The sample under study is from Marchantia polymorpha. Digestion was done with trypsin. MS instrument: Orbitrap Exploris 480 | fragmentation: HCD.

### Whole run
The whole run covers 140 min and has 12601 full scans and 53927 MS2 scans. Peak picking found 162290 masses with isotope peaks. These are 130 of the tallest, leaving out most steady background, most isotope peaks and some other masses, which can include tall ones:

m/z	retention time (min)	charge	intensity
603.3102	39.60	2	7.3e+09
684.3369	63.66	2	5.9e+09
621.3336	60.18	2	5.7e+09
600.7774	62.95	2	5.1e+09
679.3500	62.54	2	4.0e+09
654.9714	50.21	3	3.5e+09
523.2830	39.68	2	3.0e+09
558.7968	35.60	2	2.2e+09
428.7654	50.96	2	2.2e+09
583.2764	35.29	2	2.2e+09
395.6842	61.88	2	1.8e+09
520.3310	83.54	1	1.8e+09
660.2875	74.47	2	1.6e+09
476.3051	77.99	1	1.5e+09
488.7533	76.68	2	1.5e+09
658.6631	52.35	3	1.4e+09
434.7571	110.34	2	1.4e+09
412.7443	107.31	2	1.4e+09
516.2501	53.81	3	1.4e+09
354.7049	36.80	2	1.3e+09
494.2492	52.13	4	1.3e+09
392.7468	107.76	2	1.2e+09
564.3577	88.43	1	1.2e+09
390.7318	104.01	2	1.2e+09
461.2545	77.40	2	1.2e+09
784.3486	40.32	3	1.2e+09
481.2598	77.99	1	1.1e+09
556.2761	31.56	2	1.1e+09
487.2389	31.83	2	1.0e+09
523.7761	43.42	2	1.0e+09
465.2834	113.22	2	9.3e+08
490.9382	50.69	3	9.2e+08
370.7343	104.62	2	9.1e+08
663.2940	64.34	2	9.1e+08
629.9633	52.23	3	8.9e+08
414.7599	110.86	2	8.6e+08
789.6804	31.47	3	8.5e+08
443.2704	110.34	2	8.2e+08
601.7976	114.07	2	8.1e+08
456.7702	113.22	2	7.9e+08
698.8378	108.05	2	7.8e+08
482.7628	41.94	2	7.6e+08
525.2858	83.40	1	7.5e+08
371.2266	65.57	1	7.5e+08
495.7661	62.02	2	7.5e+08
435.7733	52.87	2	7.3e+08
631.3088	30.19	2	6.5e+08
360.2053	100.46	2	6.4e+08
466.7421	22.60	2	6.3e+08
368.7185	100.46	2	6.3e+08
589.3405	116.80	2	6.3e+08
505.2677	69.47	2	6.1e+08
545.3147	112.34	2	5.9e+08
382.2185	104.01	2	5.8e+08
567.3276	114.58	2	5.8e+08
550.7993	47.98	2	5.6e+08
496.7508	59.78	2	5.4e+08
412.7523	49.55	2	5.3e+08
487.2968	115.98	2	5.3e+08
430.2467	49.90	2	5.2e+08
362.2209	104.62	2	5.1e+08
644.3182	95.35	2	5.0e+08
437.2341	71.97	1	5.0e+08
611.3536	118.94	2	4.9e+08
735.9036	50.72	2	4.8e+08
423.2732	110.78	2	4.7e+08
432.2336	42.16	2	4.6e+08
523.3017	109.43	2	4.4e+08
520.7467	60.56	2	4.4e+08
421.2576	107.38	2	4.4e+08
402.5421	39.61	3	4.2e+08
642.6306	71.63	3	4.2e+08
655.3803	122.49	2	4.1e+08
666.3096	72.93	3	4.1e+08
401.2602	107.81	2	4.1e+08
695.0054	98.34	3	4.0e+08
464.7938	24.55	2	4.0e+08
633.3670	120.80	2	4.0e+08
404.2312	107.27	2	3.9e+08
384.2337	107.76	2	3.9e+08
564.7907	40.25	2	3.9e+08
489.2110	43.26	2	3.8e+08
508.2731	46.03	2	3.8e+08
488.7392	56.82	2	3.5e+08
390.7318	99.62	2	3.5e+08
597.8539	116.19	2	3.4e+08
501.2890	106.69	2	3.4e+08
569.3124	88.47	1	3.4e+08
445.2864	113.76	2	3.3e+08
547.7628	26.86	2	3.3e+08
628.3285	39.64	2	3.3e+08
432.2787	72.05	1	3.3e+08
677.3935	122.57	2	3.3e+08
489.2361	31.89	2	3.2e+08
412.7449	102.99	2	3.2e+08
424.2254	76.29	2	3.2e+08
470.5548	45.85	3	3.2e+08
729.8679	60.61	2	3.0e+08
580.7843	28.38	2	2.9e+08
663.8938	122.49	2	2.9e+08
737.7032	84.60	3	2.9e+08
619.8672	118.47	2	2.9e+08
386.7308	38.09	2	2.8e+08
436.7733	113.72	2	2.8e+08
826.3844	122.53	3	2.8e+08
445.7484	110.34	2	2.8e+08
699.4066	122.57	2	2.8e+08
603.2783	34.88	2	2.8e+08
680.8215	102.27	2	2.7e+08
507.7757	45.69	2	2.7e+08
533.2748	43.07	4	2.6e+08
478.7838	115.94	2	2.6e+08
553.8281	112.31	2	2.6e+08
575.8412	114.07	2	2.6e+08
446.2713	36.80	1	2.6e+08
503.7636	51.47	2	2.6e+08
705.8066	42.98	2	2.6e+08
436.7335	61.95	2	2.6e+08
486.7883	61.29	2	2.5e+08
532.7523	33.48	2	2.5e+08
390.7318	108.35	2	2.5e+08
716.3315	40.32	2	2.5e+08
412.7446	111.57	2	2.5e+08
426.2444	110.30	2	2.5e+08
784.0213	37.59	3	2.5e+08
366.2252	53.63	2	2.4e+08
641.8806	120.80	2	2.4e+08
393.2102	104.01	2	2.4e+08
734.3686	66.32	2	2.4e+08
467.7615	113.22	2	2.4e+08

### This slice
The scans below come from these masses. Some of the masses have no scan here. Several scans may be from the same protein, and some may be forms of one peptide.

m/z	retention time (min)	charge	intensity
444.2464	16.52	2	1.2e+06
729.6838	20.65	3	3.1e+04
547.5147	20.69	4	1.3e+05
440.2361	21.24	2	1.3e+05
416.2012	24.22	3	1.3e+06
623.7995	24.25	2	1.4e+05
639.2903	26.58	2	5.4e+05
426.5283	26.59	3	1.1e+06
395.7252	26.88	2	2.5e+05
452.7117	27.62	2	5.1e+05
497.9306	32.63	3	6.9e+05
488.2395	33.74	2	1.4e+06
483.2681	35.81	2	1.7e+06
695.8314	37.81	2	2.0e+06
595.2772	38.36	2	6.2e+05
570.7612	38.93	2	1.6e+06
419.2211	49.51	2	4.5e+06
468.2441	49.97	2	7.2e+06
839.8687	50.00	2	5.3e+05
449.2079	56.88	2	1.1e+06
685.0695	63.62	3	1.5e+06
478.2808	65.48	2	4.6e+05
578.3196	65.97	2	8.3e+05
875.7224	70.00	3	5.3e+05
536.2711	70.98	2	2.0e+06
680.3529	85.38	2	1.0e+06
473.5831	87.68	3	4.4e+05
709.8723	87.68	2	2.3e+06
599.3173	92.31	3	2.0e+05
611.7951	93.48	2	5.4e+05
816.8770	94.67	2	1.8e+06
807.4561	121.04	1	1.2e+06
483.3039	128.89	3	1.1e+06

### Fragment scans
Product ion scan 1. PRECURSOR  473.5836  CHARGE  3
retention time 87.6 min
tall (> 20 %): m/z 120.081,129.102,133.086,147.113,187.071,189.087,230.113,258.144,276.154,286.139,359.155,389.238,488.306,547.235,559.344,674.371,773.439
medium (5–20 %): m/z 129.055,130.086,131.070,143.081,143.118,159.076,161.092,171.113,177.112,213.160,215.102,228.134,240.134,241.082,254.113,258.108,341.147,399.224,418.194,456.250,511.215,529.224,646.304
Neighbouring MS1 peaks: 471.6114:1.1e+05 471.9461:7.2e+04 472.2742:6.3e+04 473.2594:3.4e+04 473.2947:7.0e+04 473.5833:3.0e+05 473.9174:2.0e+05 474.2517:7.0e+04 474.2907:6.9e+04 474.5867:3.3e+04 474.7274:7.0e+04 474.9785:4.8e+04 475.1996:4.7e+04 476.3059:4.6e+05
Possible identities:
1. STTQEVVDAVLEK (99%)
Protein: Isopropylmalate dehydrogenase-like domain-containing protein (AXG93_1913s1520, A0A176WIK8)
Marked peaks:
147.113  y1
276.154  y2
389.238  y3
488.306  y4
559.344  y5
674.371  y6
773.439  y7
189.087  b2
418.194  b4
547.235  b5
646.304  b6
129.102  y1-H2O
130.086  y1-NH3
258.144  y2-H2O
529.224  b5-H2O
161.092  a2
143.118  int AV-CO
159.076  int DA-CO
171.113  int AV
187.071  int DA
213.160  int VL
215.102  int VD
230.113  int TQ
258.108  int QE
286.139  int VDA
341.147  int TQE-H2O
359.155  int TQE
399.224  int DAVL

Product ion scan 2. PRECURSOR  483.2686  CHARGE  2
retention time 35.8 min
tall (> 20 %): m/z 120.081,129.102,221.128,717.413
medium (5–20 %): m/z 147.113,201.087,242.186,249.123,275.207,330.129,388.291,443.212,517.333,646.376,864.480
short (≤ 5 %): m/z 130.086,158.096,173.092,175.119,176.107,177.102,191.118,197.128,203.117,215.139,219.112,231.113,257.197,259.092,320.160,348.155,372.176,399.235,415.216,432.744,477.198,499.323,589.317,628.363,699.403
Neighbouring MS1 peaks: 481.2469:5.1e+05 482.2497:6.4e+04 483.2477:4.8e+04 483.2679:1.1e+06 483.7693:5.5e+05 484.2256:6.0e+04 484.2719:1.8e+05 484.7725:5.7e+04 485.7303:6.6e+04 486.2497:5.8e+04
Possible identities:
1. TFAEELKK (99%)
Protein: AMP-dependent synthetase/ligase domain-containing protein (AXG93_4689s1420, A0A176WMJ8)
Marked peaks:
147.113  y1
275.207  y2
388.291  y3
517.333  y4
646.376  y5
717.413  y6
864.480  y7
432.744  y7^2+
249.123  b2
320.160  b3
129.102  y1-H2O
130.086  y1-NH3
257.197  y2-H2O
499.323  y4-H2O
628.363  y5-H2O
699.403  y6-H2O
231.113  b2-H2O
221.128  a2
173.092  int AE-CO
191.118  int FA-CO
201.087  int AE
219.112  int FA
242.186  int LK
259.092  int EE
330.129  int AEE
348.155  int FAE
372.176  int EEL
443.212  int AEEL
477.198  int FAEE
120.081  imm. F

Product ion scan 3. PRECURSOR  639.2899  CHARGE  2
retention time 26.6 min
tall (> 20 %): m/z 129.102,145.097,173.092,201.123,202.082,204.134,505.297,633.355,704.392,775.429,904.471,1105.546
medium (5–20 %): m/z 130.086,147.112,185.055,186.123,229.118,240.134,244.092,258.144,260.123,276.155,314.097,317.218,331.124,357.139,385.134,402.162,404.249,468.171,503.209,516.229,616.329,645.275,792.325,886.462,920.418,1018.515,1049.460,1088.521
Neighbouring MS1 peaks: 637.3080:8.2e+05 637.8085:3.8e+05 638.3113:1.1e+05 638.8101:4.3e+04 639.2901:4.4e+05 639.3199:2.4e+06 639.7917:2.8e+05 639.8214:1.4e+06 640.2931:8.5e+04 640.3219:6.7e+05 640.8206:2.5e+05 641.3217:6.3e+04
Possible identities:
1. DLEKEEEEEK (99%)
Protein: Uncharacterized protein (MARPO_0028s0110, A0A2R6X9M6)
Marked peaks:
147.112  y1
276.155  y2
792.325  y6
920.418  y7
1049.460  y8
229.118  b2
129.102  y1-H2O
130.086  y1-NH3
258.144  y2-H2O
516.229  y4-H2O
645.275  y5-H2O
201.123  a2
Likely co-fragmented peptide: TASNEAAQTSIGK (2+), giving b2 173.092, y2 204.134, b3 260.123, y3 317.218, y4 404.249, b5 503.209, y5 505.297, y6 633.355, y7 704.392, y8 775.429, y9 904.471, y10 1018.515, y11 1105.546

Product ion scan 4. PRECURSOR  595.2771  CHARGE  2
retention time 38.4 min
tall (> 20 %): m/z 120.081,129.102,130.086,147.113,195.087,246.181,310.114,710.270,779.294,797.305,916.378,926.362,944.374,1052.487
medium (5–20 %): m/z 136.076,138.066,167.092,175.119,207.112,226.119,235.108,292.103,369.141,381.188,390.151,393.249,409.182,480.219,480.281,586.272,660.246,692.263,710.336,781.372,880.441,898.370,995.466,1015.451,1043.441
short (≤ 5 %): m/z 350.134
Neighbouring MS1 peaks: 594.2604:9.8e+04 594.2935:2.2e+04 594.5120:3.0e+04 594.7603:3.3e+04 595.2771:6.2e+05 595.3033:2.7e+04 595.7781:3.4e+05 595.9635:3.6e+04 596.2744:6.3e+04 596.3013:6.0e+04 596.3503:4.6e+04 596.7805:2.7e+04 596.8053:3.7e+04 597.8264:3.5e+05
Possible identities:
1. HGDVADDSFVK (99%)
Protein: AAA+ ATPase domain-containing protein (AXG93_2376s1000, A0A176VDQ0)
Marked peaks:
147.113  y1
246.181  y2
393.249  y3
480.281  y4
710.336  y6
781.372  y7
880.441  y8
995.466  y9
1052.487  y10
195.087  b2
310.114  b3
409.182  b4
480.219  b5
710.270  b7
797.305  b8
944.374  b9
1043.441  b10
129.102  y1-H2O
130.086  y1-NH3
292.103  b3-H2O
692.263  b7-H2O
779.294  b8-H2O
390.151  b8-H2O^2+
926.362  b9-H2O
167.092  a2
381.188  a4
916.378  a9
1015.451  a10
586.272  parent-H2O^2+
207.112  int SF-CO
235.108  int SF
350.134  int DSF
120.081  imm. F

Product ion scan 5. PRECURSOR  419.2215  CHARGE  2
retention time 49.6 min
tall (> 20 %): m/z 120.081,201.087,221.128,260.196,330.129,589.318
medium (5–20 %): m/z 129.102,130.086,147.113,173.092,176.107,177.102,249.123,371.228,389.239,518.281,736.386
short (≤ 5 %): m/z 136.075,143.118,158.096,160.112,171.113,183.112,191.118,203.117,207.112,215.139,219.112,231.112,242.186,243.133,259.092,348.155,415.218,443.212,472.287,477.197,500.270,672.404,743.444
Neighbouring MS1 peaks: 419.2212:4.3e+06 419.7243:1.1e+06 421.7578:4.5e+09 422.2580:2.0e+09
Relative to scan 2, this peptide measures about 128.09 Da lighter. The peaks in common include that scan's b2 and y1. Moved by the same mass: that scan's y3 to 260.196 (y2 here), y4 to 389.239 (y3 here), y5 to 518.281 (y4 here), y6 to 589.318 (y5 here), y7 to 736.386 (y6 here).
Possible identities:
1. TFAEELK (99%)
Protein: AMP-dependent synthetase/ligase domain-containing protein (AXG93_4689s1420, A0A176WMJ8)
Marked peaks:
147.113  y1
260.196  y2
389.239  y3
518.281  y4
589.318  y5
736.386  y6
249.123  b2
129.102  y1-H2O
130.086  y1-NH3
242.186  y2-H2O
371.228  y3-H2O
500.270  y4-H2O
231.112  b2-H2O
221.128  a2
173.092  int AE-CO
191.118  int FA-CO
201.087  int AE
215.139  int EL-CO
219.112  int FA
243.133  int EL
259.092  int EE
330.129  int AEE
348.155  int FAE
443.212  int AEEL
477.197  int FAEE
120.081  imm. F

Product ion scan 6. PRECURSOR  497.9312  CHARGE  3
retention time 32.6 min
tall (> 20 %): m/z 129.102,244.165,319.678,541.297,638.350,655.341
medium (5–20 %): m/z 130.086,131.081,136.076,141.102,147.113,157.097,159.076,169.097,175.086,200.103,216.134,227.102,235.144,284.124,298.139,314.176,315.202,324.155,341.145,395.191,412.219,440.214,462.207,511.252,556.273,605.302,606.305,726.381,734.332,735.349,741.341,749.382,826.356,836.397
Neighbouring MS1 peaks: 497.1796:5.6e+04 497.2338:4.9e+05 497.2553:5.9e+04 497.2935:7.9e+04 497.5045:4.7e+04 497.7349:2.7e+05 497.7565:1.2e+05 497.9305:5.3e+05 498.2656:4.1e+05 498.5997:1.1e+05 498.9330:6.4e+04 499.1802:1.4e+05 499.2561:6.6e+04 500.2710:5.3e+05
Possible identities:
1. SKPADGVAQPPEAPK (99%)
Protein: AAA+ ATPase domain-containing protein (AXG93_2376s1000, A0A176VDQ0)
Marked peaks:
147.113  y1
244.165  y2
315.202  y3
541.297  y5
638.350  y6
319.678  y6^2+
216.134  b2
157.097  b3^2+
556.273  b6
655.341  b7
726.381  b8
129.102  y1-H2O
130.086  y1-NH3
749.382  y7-NH3
141.102  int PA-CO
169.097  int PA
200.103  int AQ
227.102  int PE
284.124  int PAD
298.139  int PEA
324.155  int PPE
341.145  int PADG
395.191  int PPEA
412.219  int KPAD
440.214  int PADGV
511.252  int PADGVA

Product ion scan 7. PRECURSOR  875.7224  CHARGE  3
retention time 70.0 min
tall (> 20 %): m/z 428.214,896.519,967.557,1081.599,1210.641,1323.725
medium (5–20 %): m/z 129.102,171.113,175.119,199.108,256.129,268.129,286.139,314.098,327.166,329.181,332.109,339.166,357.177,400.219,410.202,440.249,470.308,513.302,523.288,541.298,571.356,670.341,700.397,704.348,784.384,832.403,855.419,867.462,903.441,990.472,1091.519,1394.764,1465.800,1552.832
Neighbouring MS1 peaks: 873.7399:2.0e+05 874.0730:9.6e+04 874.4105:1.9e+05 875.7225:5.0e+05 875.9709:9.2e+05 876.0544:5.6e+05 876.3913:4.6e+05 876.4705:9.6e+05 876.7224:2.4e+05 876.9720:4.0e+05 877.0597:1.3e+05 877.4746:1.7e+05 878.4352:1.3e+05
Possible identities:
1. EDSVETSAKEEAEETSAQDLEEAK (90%)
Protein: Uncharacterized protein (MARPO_0028s0110, A0A2R6X9M6)
Marked peaks:
704.348  y6
832.403  y7
903.441  y8
990.472  y9
1091.519  y10
332.109  b3
129.102  y1-H2O
329.181  y3-H2O
314.098  b3-H2O
Likely co-fragmented peptide: TPSAALENAPVETPVVR (2+), giving y1 175.119, b2 199.108, b3 286.139, b4 357.177, b5 428.214, y4 470.308, b6 541.298, y5 571.356, b7 670.341, y6 700.397, b8 784.384, b9 855.419, y8 896.519, y9 967.557, y10 1081.599, y11 1210.641, y12 1323.725, y13 1394.764, y14 1465.800, y15 1552.832

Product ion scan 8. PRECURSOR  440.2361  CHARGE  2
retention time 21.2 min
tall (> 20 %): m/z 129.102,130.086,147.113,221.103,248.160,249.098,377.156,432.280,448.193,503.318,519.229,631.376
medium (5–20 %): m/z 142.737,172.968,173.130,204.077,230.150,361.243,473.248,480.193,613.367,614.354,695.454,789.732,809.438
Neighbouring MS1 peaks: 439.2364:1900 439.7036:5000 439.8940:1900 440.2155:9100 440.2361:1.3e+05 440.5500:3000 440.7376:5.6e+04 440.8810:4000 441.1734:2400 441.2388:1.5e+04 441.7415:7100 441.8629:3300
Possible identities:
1. [-17.0265]-QHQAALTK (99%)
Protein: AAA+ ATPase domain-containing protein (AXG93_3893s1160, A0A176WA38)
Marked peaks:
147.113  y1
248.160  y2
361.243  y3
432.280  y4
503.318  y5
631.376  y6
249.098  b2
377.156  b3
448.193  b4
519.229  b5
129.102  y1-H2O
130.086  y1-NH3
230.150  y2-H2O
613.367  y6-H2O
614.354  y6-NH3
221.103  a2

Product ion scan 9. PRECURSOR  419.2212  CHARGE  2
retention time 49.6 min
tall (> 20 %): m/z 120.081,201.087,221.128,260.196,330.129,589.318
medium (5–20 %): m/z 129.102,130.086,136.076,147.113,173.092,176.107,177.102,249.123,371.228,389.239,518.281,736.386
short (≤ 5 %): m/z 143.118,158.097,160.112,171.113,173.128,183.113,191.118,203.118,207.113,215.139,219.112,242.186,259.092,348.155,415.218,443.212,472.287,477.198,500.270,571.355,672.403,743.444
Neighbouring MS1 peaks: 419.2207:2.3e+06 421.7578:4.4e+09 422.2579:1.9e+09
Same precursor as scan 5 and at about the same time. The peaks in common include scan 5's b2, y1, y2, y3, y4, y5 and y6.
Possible identities:
1. TFAEELK (99%)
Protein: AMP-dependent synthetase/ligase domain-containing protein (AXG93_4689s1420, A0A176WMJ8)
Marked peaks:
147.113  y1
260.196  y2
389.239  y3
518.281  y4
589.318  y5
736.386  y6
249.123  b2
129.102  y1-H2O
130.086  y1-NH3
242.186  y2-H2O
371.228  y3-H2O
500.270  y4-H2O
221.128  a2
173.092  int AE-CO
191.118  int FA-CO
201.087  int AE
219.112  int FA
259.092  int EE
330.129  int AEE
348.155  int FAE
443.212  int AEEL
477.198  int FAEE
120.081  imm. F

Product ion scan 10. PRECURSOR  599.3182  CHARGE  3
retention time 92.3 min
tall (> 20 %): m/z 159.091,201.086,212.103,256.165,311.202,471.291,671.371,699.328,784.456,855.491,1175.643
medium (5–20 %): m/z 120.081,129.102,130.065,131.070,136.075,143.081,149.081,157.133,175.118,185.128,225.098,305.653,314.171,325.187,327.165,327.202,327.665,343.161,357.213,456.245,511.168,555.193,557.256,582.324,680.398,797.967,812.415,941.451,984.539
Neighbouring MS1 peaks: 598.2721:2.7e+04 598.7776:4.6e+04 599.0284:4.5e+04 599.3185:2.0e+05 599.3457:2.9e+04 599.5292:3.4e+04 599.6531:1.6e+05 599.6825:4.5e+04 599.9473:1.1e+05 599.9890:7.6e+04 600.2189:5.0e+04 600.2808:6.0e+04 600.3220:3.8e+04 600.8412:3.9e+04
Possible identities:
1. AAIAEAGDLEAIAEPNLK (99%)
Protein: Uncharacterized protein (MARPO_0028s0110, A0A2R6X9M6)
Marked peaks:
471.291  y4
671.371  y6
784.456  y7
855.491  y8
984.539  y9
143.081  b2
256.165  b3
327.202  b4
456.245  b5
699.328  b8
812.415  b9
941.451  b10
129.102  y1-H2O
357.213  y3-NH3
582.324  y5-H2O
157.133  int AI-CO
185.128  int AI
201.086  int AE
212.103  int PN
314.171  int IAE
325.187  int PNL

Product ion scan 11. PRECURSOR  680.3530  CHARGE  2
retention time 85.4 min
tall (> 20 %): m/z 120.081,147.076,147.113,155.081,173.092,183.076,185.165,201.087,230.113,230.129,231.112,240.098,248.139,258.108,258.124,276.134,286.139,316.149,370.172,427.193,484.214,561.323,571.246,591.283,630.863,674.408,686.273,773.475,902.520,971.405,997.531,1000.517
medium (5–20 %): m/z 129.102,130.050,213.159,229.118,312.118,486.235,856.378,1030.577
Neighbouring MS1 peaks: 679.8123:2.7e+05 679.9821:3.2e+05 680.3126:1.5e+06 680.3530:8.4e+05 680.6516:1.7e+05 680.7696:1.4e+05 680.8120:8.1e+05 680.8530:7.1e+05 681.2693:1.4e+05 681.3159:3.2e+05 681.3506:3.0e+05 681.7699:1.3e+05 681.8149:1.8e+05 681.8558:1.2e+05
Possible identities:
1. EAEQEVLSDLVK (99%)
Protein: AMP-dependent synthetase/ligase domain-containing protein (AXG93_4689s1420, A0A176WMJ8)
Marked peaks:
147.113  y1
561.323  y5
674.408  y6
773.475  y7
902.520  y8
1030.577  y9
201.087  b2
129.102  y1-H2O
183.076  b2-H2O
312.118  b3-H2O
173.092  a2
316.149  int LSD

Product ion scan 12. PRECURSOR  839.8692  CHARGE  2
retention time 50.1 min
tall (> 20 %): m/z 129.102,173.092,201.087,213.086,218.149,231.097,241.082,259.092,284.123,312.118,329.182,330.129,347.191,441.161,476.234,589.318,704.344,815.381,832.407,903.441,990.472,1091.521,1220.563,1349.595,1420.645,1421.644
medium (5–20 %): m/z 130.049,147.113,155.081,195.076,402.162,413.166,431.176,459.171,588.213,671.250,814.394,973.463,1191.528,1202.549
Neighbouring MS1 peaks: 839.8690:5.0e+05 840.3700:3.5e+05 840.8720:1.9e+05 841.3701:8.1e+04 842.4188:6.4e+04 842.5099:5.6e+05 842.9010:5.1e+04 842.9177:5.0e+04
Relative to scan 7, the neutral mass is about 946.42 Da lighter. Shared peaks include that scan's y6, y7, y8, y9 and y10.
Possible identities:
1. EEAEETSAQDLEEAK (99%)
Protein: Uncharacterized protein (MARPO_0028s0110, A0A2R6X9M6)
Marked peaks:
147.113  y1
218.149  y2
347.191  y3
476.234  y4
589.318  y5
704.344  y6
832.407  y7
903.441  y8
990.472  y9
1091.521  y10
1220.563  y11
1349.595  y12
1420.645  y13
259.092  b2
330.129  b3
459.171  b4
588.213  b5
129.102  y1-H2O
329.182  y3-H2O
814.394  y7-H2O
815.381  y7-NH3
1202.549  y11-H2O
241.082  b2-H2O
312.118  b3-H2O
441.161  b4-H2O
671.250  b6-H2O
231.097  a2
431.176  a4
173.092  int EA-CO
201.087  int EA
402.162  int SAQD
1421.644  y13 iso1

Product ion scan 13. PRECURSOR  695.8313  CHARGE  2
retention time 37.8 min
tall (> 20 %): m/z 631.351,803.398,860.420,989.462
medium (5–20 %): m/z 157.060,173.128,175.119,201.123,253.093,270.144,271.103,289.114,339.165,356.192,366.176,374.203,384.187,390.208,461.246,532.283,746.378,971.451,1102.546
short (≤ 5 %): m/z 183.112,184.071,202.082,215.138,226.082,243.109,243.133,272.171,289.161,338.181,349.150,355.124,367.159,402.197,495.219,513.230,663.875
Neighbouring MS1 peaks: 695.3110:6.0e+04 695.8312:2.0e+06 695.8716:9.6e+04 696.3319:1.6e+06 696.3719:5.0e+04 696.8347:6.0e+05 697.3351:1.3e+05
Possible identities:
1. GGSSLEGGDVAATNR (99%)
Protein: AAA+ ATPase domain-containing protein (AXG93_3893s1160, A0A176WA38)
Marked peaks:
175.119  y1
289.161  y2
390.208  y3
461.246  y4
532.283  y5
631.351  y6
746.378  y7
803.398  y8
860.420  y9
989.462  y10
1102.546  y11
202.082  b3
289.114  b4
402.197  b5
971.451  y10-H2O
184.071  b3-H2O
271.103  b4-H2O
384.187  b5-H2O
513.230  b6-H2O
374.203  a5
173.128  int SL-CO
183.112  int SL-H2O
201.123  int SL
215.138  int LE-CO
243.133  int LE

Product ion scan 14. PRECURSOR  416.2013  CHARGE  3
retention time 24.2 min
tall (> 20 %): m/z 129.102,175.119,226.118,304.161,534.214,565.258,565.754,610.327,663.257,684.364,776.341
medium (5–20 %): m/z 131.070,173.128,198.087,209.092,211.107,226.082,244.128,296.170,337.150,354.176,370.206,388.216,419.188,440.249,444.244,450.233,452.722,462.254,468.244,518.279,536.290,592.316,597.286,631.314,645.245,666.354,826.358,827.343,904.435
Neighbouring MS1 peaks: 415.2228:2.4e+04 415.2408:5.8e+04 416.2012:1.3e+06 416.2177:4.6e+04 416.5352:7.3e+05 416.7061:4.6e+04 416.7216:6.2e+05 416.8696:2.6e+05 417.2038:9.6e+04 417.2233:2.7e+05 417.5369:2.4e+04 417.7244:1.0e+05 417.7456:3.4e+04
Possible identities:
1. VQDKLEDDER (99%)
Protein: Uncharacterized protein (MARPO_0028s0110, A0A2R6X9M6)
Marked peaks:
175.119  y1
304.161  y2
419.188  y3
534.214  y4
663.257  y5
776.341  y6
904.435  y7
452.722  y7^2+
645.245  y5-H2O
565.258  y9-H2O^2+
565.754  y9-NH3^2+
211.107  b2-NH3
244.128  int DK

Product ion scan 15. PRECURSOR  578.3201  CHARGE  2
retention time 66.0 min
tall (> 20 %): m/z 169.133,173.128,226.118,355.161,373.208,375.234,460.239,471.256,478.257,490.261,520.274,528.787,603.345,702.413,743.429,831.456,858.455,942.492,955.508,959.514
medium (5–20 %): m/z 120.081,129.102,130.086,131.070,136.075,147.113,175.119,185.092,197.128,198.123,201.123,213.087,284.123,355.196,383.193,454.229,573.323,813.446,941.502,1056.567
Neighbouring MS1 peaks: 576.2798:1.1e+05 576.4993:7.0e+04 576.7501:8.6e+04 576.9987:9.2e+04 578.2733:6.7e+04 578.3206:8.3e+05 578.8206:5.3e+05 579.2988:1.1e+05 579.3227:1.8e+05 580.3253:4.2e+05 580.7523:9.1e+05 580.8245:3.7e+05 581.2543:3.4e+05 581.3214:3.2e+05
Possible identities:
1. VPQEVIDSIR (99%)
Protein: Isopropylmalate dehydrogenase-like domain-containing protein (AXG93_1913s1520, A0A176WIK8)
Marked peaks:
175.119  y1
375.234  y3
490.261  y4
603.345  y5
702.413  y6
831.456  y7
959.514  y8
1056.567  y9
528.787  y9^2+
197.128  b2
454.229  b4
813.446  y7-H2O
941.502  y8-H2O
942.492  y8-NH3
471.256  y8-H2O^2+
520.274  y9-NH3^2+
169.133  a2
173.128  int SI-CO
198.123  int PQ-CO
201.123  int SI
226.118  int PQ
355.161  int PQE

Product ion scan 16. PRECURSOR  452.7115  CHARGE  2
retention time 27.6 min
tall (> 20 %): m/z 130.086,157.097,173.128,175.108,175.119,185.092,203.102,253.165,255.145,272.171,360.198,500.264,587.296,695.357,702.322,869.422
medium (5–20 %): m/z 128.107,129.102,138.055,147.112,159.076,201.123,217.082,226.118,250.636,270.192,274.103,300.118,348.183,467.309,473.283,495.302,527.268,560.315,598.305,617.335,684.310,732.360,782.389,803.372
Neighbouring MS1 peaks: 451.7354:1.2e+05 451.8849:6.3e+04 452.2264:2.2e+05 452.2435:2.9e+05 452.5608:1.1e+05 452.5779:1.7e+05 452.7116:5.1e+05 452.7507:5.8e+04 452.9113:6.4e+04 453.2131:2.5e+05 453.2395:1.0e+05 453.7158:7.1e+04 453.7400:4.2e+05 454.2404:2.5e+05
Possible identities:
1. TTDSPMPR (99%)
Protein: AMP-dependent synthetase/ligase domain-containing protein (AXG93_4689s1420, A0A176WMJ8)
Marked peaks:
175.119  y1
272.171  y2
500.264  y4
250.636  y4^2+
587.296  y5
702.322  y6
803.372  y7
203.102  b2
255.145  y2-NH3
684.310  y6-H2O
185.092  b2-H2O
300.118  b3-H2O
175.108  a2
217.082  int TD

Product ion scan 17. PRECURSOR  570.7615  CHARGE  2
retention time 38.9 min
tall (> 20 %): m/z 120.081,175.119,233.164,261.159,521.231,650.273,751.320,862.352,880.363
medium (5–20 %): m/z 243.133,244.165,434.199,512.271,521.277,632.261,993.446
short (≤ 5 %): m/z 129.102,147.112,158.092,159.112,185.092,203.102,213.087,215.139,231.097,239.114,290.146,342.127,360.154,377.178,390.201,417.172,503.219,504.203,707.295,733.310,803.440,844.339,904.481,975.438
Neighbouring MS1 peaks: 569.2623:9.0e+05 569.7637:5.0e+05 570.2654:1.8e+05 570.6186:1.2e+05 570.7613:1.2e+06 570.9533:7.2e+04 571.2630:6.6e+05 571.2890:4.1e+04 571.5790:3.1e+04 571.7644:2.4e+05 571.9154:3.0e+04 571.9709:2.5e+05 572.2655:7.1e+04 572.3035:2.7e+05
Possible identities:
1. FLETESGSDR (99%)
Protein: AAA+ ATPase domain-containing protein (AXG93_3893s1160, A0A176WA38)
Marked peaks:
175.119  y1
290.146  y2
377.178  y3
434.199  y4
521.231  y5
650.273  y6
751.320  y7
880.363  y8
993.446  y9
261.159  b2
390.201  b3
158.092  y1-NH3
360.154  y3-NH3
417.172  y4-NH3
503.219  y5-H2O
504.203  y5-NH3
632.261  y6-H2O
733.310  y7-H2O
862.352  y8-H2O
975.438  y9-H2O
233.164  a2
203.102  int ET-CO
213.087  int ET-H2O
215.139  int LE-CO
231.097  int ET
243.133  int LE
120.081  imm. F

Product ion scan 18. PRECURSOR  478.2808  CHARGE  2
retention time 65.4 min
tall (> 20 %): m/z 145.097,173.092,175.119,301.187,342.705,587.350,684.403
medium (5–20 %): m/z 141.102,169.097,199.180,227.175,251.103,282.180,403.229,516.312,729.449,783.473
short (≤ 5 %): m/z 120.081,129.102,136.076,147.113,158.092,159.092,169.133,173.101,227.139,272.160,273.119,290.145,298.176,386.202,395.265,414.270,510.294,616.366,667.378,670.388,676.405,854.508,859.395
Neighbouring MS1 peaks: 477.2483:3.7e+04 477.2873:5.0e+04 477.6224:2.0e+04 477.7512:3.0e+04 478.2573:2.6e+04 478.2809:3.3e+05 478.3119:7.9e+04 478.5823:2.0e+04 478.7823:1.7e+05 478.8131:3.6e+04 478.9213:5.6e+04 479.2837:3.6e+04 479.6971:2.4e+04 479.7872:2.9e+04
Possible identities:
1. TAVPAILDR (99%)
Protein: AMP-dependent synthetase/ligase domain-containing protein (AXG93_4689s1420, A0A176WMJ8)
Marked peaks:
175.119  y1
290.145  y2
403.229  y3
516.312  y4
587.350  y5
684.403  y6
342.705  y6^2+
783.473  y7
854.508  y8
173.092  b2
272.160  b3
158.092  y1-NH3
273.119  y2-NH3
386.202  y3-NH3
667.378  y6-NH3
145.097  a2
141.102  int PA-CO
169.097  int PA
199.180  int IL-CO
227.175  int IL
282.180  int PAI
395.265  int PAIL
510.294  int PAILD

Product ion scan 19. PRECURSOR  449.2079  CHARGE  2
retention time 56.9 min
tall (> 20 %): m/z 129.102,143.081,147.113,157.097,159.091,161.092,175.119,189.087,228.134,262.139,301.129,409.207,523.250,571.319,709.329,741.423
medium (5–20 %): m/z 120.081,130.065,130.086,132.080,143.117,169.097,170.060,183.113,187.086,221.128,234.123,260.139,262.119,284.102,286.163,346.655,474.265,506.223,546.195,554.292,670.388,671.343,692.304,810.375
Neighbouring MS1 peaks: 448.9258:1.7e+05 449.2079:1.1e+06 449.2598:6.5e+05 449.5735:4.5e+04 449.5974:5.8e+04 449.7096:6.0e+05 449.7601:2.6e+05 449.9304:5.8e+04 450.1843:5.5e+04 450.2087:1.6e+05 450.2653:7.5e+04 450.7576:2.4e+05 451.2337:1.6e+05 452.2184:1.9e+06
Possible identities:
1. STWNFDK (99%)
Protein: Uncharacterized protein (MARPO_0028s0110, A0A2R6X9M6)
Marked peaks:
147.113  y1
262.139  y2
409.207  y3
523.250  y4
709.329  y5
810.375  y6
189.087  b2
129.102  y1-H2O
130.086  y1-NH3
506.223  y4-NH3
692.304  y5-NH3
346.655  y5-NH3^2+
161.092  a2
234.123  int NF-CO
262.119  int NF
301.129  int WN
120.081  imm. F
159.091  imm. W

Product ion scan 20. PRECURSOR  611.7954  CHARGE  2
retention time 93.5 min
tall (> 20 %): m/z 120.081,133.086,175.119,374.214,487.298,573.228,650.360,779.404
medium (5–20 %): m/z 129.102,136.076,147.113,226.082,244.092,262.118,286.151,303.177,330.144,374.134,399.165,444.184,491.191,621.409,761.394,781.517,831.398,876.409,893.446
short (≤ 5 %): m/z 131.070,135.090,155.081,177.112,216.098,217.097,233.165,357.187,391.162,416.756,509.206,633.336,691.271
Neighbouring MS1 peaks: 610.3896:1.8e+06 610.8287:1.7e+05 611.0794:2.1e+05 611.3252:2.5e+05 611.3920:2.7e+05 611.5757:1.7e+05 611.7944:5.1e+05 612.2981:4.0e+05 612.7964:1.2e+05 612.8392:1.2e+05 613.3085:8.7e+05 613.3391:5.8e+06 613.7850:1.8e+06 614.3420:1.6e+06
Possible identities:
1. [-17.0265]-QAFNEYLAQR (99%)
Protein: Uncharacterized protein (MARPO_0028s0110, A0A2R6X9M6)
Marked peaks:
175.119  y1
303.177  y2
374.214  y3
487.298  y4
650.360  y5
779.404  y6
893.446  y7
330.144  b3
444.184  b4
573.228  b5
286.151  y2-NH3
357.187  y3-NH3
633.336  y5-NH3
761.394  y6-H2O
155.081  a2
216.098  int NE-CO
226.082  int NE-H2O
244.092  int NE
262.118  int FN
391.162  int FNE
120.081  imm. F
136.076  imm. Y

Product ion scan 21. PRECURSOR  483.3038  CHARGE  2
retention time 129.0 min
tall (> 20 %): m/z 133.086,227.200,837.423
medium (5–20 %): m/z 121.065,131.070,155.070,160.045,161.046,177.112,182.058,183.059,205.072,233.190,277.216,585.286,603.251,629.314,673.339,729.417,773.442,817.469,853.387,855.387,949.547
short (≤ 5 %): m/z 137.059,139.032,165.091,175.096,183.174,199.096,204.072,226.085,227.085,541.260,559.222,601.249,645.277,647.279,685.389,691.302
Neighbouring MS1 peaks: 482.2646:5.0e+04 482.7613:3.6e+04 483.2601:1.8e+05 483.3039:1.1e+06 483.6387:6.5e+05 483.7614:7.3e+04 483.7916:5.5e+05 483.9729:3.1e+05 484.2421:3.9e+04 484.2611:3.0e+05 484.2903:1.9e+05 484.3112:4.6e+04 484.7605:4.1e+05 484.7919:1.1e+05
Possible identities: unidentified

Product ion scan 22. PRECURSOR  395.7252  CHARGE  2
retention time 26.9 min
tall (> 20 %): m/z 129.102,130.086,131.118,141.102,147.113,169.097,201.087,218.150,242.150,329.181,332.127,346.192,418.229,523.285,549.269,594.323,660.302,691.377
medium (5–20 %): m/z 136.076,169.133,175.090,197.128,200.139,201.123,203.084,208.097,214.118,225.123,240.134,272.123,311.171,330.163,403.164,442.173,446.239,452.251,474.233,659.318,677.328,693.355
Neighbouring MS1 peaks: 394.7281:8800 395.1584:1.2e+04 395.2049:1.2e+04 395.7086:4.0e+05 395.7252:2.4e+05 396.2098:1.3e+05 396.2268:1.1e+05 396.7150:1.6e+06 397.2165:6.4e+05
Possible identities:
1. VPAAAYAK (99%)
Protein: STI1 domain-containing protein (AXG93_3426s1030, A0A176VC37)
Marked peaks:
147.113  y1
218.150  y2
452.251  y4
523.285  y5
594.323  y6
691.377  y7
346.192  y7^2+
197.128  b2
129.102  y1-H2O
130.086  y1-NH3
200.139  y2-H2O
201.123  y2-NH3
169.133  a2
141.102  int PA-CO
169.097  int PA
214.118  int AAA
240.134  int PAA
311.171  int PAAA
474.233  int PAAAY
136.076  imm. Y

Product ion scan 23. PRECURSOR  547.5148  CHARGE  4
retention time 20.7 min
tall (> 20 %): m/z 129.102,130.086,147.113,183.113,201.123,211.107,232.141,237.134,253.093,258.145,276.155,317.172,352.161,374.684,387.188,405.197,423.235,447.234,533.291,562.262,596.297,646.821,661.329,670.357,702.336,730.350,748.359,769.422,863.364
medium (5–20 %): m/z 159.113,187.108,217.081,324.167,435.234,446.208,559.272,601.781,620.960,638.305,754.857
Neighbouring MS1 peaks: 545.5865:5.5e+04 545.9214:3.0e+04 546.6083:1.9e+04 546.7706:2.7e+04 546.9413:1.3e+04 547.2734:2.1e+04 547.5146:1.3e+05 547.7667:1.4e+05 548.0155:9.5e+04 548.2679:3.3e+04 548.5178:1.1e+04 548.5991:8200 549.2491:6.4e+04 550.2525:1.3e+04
Possible identities:
1. EVVHDVSETGNNHVHKEEK (99%)
Protein: Uncharacterized protein (MARPO_0028s0110, A0A2R6X9M6)
Marked peaks:
147.113  y1
276.155  y2
405.197  y3
533.291  y4
670.357  y5
769.422  y6
596.297  y10^2+
646.821  y11^2+
754.857  y13^2+
129.102  y1-H2O
130.086  y1-NH3
258.145  y2-H2O
387.188  y3-H2O
559.272  y9-NH3^2+
638.305  y11-NH3^2+
702.336  y12-H2O^2+
211.107  b2-H2O
447.234  b4-H2O
562.262  b5-H2O
661.329  b6-H2O
748.359  b7-H2O
374.684  b7-H2O^2+
201.123  a2
159.113  int VS-CO
187.108  int VS
217.081  int SE
237.134  int VH
253.093  int HD
352.161  int VHD

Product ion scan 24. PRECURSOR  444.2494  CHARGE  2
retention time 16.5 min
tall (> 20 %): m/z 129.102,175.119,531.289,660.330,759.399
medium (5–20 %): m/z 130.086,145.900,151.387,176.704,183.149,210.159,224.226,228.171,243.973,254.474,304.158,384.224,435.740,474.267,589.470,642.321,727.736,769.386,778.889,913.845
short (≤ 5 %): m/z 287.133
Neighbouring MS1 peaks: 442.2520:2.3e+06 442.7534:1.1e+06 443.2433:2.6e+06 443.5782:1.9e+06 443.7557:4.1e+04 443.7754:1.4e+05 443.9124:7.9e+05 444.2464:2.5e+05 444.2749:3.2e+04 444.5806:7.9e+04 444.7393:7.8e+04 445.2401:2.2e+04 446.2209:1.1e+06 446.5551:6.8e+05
Possible identities:
1. KVEGGLER (99%)
Protein: AAA+ ATPase domain-containing protein (AXG93_3893s1160, A0A176WA38)
Marked peaks:
175.119  y1
304.158  y2
474.267  y4
531.289  y5
660.330  y6
759.399  y7
228.171  b2
287.133  y2-NH3
642.321  y6-H2O
210.159  b2-H2O
435.740  parent-NH3^2+

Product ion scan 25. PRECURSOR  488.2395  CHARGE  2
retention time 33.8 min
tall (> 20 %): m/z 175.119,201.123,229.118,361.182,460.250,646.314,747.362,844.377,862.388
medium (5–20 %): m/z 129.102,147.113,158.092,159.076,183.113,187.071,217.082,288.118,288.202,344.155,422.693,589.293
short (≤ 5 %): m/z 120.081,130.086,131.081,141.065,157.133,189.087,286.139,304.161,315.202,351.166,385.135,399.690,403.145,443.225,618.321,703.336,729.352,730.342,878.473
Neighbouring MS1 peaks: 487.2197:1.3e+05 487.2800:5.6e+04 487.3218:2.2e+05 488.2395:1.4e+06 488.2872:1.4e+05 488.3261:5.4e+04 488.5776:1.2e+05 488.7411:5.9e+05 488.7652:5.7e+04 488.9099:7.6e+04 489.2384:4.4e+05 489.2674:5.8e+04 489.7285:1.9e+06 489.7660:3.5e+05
Possible identities:
1. IDTGEVGER (99%)
Protein: AAA+ ATPase domain-containing protein (AXG93_3893s1160, A0A176WA38)
Marked peaks:
175.119  y1
304.161  y2
361.182  y3
460.250  y4
589.293  y5
646.314  y6
747.362  y7
862.388  y8
229.118  b2
158.092  y1-NH3
344.155  y3-NH3
443.225  y4-NH3
729.352  y7-H2O
730.342  y7-NH3
844.377  y8-H2O
422.693  y8-H2O^2+
201.123  a2
131.081  int TG-CO
141.065  int TG-H2O
159.076  int TG
187.071  int GE
189.087  int DT-CO
217.082  int DT
286.139  int GEV
288.118  int TGE
403.145  int DTGE

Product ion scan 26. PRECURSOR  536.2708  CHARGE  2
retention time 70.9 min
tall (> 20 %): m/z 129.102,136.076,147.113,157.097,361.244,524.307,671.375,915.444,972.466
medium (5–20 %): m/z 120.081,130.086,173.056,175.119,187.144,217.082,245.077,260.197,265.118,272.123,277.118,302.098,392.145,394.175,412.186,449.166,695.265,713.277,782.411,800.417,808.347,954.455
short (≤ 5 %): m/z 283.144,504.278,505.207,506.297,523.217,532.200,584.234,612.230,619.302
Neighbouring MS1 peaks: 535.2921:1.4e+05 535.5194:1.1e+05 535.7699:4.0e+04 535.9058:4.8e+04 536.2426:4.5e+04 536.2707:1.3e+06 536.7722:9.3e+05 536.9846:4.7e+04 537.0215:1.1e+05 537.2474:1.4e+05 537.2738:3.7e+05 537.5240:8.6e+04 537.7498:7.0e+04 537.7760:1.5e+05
Possible identities:
1. VGDEFYTLK (99%)
Protein: AAA+ ATPase domain-containing protein (AXG93_3893s1160, A0A176WA38)
Marked peaks:
147.113  y1
260.197  y2
361.244  y3
524.307  y4
671.375  y5
800.417  y6
915.444  y7
972.466  y8
157.097  b2
272.123  b3
130.086  y1-NH3
506.297  y4-H2O
782.411  y6-H2O
954.455  y8-H2O
129.102  a2
173.056  int GD
217.082  int DE-CO
245.077  int DE
265.118  int YT
277.118  int EF
302.098  int GDE
392.145  int DEF
394.175  int FYT-H2O
412.186  int FYT
449.166  int GDEF
120.081  imm. F
136.076  imm. Y

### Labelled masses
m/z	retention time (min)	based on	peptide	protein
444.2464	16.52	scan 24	KVEGGLER	AAA+ ATPase domain-containing protein (A0A176WA38)
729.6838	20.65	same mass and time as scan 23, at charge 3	EVVHDVSETGNNHVHKEEK	Uncharacterized protein (A0A2R6X9M6)
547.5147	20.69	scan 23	EVVHDVSETGNNHVHKEEK	Uncharacterized protein (A0A2R6X9M6)
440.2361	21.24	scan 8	[-17.0265]-QHQAALTK	AAA+ ATPase domain-containing protein (A0A176WA38)
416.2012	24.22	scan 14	VQDKLEDDER	Uncharacterized protein (A0A2R6X9M6)
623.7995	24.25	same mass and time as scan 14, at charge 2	VQDKLEDDER	Uncharacterized protein (A0A2R6X9M6)
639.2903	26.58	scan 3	DLEKEEEEEK	Uncharacterized protein (A0A2R6X9M6)
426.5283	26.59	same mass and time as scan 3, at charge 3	DLEKEEEEEK	Uncharacterized protein (A0A2R6X9M6)
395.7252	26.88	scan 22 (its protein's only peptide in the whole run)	VPAAAYAK	STI1 domain-containing protein (A0A176VC37) (rests on one peptide)
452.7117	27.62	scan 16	TTDSPMPR	AMP-dependent synthetase/ligase domain-containing protein (A0A176WMJ8)
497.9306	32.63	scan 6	SKPADGVAQPPEAPK	AAA+ ATPase domain-containing protein (A0A176VDQ0)
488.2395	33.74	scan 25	IDTGEVGER	AAA+ ATPase domain-containing protein (A0A176WA38)
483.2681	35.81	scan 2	TFAEELKK	AMP-dependent synthetase/ligase domain-containing protein (A0A176WMJ8)
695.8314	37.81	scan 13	GGSSLEGGDVAATNR	AAA+ ATPase domain-containing protein (A0A176WA38)
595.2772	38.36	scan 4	HGDVADDSFVK	AAA+ ATPase domain-containing protein (A0A176VDQ0)
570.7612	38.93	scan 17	FLETESGSDR	AAA+ ATPase domain-containing protein (A0A176WA38)
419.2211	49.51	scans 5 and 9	TFAEELK	AMP-dependent synthetase/ligase domain-containing protein (A0A176WMJ8)
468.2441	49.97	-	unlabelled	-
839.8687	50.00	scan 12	EEAEETSAQDLEEAK	Uncharacterized protein (A0A2R6X9M6)
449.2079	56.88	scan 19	STWNFDK	Uncharacterized protein (A0A2R6X9M6)
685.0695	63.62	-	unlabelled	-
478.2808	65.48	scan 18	TAVPAILDR	AMP-dependent synthetase/ligase domain-containing protein (A0A176WMJ8)
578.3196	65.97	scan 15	VPQEVIDSIR	Isopropylmalate dehydrogenase-like domain-containing protein (A0A176WIK8)
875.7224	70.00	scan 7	EDSVETSAKEEAEETSAQDLEEAK	Uncharacterized protein (A0A2R6X9M6)
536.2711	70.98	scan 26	VGDEFYTLK	AAA+ ATPase domain-containing protein (A0A176WA38)
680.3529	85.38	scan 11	EAEQEVLSDLVK	AMP-dependent synthetase/ligase domain-containing protein (A0A176WMJ8)
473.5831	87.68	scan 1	STTQEVVDAVLEK	Isopropylmalate dehydrogenase-like domain-containing protein (A0A176WIK8)
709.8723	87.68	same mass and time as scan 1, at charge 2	STTQEVVDAVLEK	Isopropylmalate dehydrogenase-like domain-containing protein (A0A176WIK8)
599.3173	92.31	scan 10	AAIAEAGDLEAIAEPNLK	Uncharacterized protein (A0A2R6X9M6)
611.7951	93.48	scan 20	[-17.0265]-QAFNEYLAQR	Uncharacterized protein (A0A2R6X9M6)
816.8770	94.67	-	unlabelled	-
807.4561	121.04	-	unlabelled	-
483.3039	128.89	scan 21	unlabelled	-

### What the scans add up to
- Scans 1 and 15: 2 peptides of Isopropylmalate dehydrogenase-like domain-containing protein (AXG93_1913s1520, A0A176WIK8). These scans cover residues 103-112 and 375-387 of its 390 residues.
- Scans 2, 5, 9, 11, 16 and 18: 5 peptides of AMP-dependent synthetase/ligase domain-containing protein (AXG93_4689s1420, A0A176WMJ8). These scans cover residues 496-504, 639-646, 775-786 and 830-837 of its 840 residues.
- Scans 3, 7, 10, 12, 14, 19, 20 and 23: 8 peptides of Uncharacterized protein (MARPO_0028s0110, A0A2R6X9M6). These scans cover residues 469-492, 570-579, 685-694, 713-722, 819-825, 828-845 and 1000-1018 of its 1121 residues.
- Scans 4 and 6: 2 peptides of AAA+ ATPase domain-containing protein (AXG93_2376s1000, A0A176VDQ0). These scans cover residues 739-753 and 889-899 of its 914 residues.
- Scans 8, 13, 17, 24, 25 and 26: 6 peptides of AAA+ ATPase domain-containing protein (AXG93_3893s1160, A0A176WA38). These scans cover residues 174-182, 993-1000, 1085-1103 and 1121-1143 of its 1171 residues.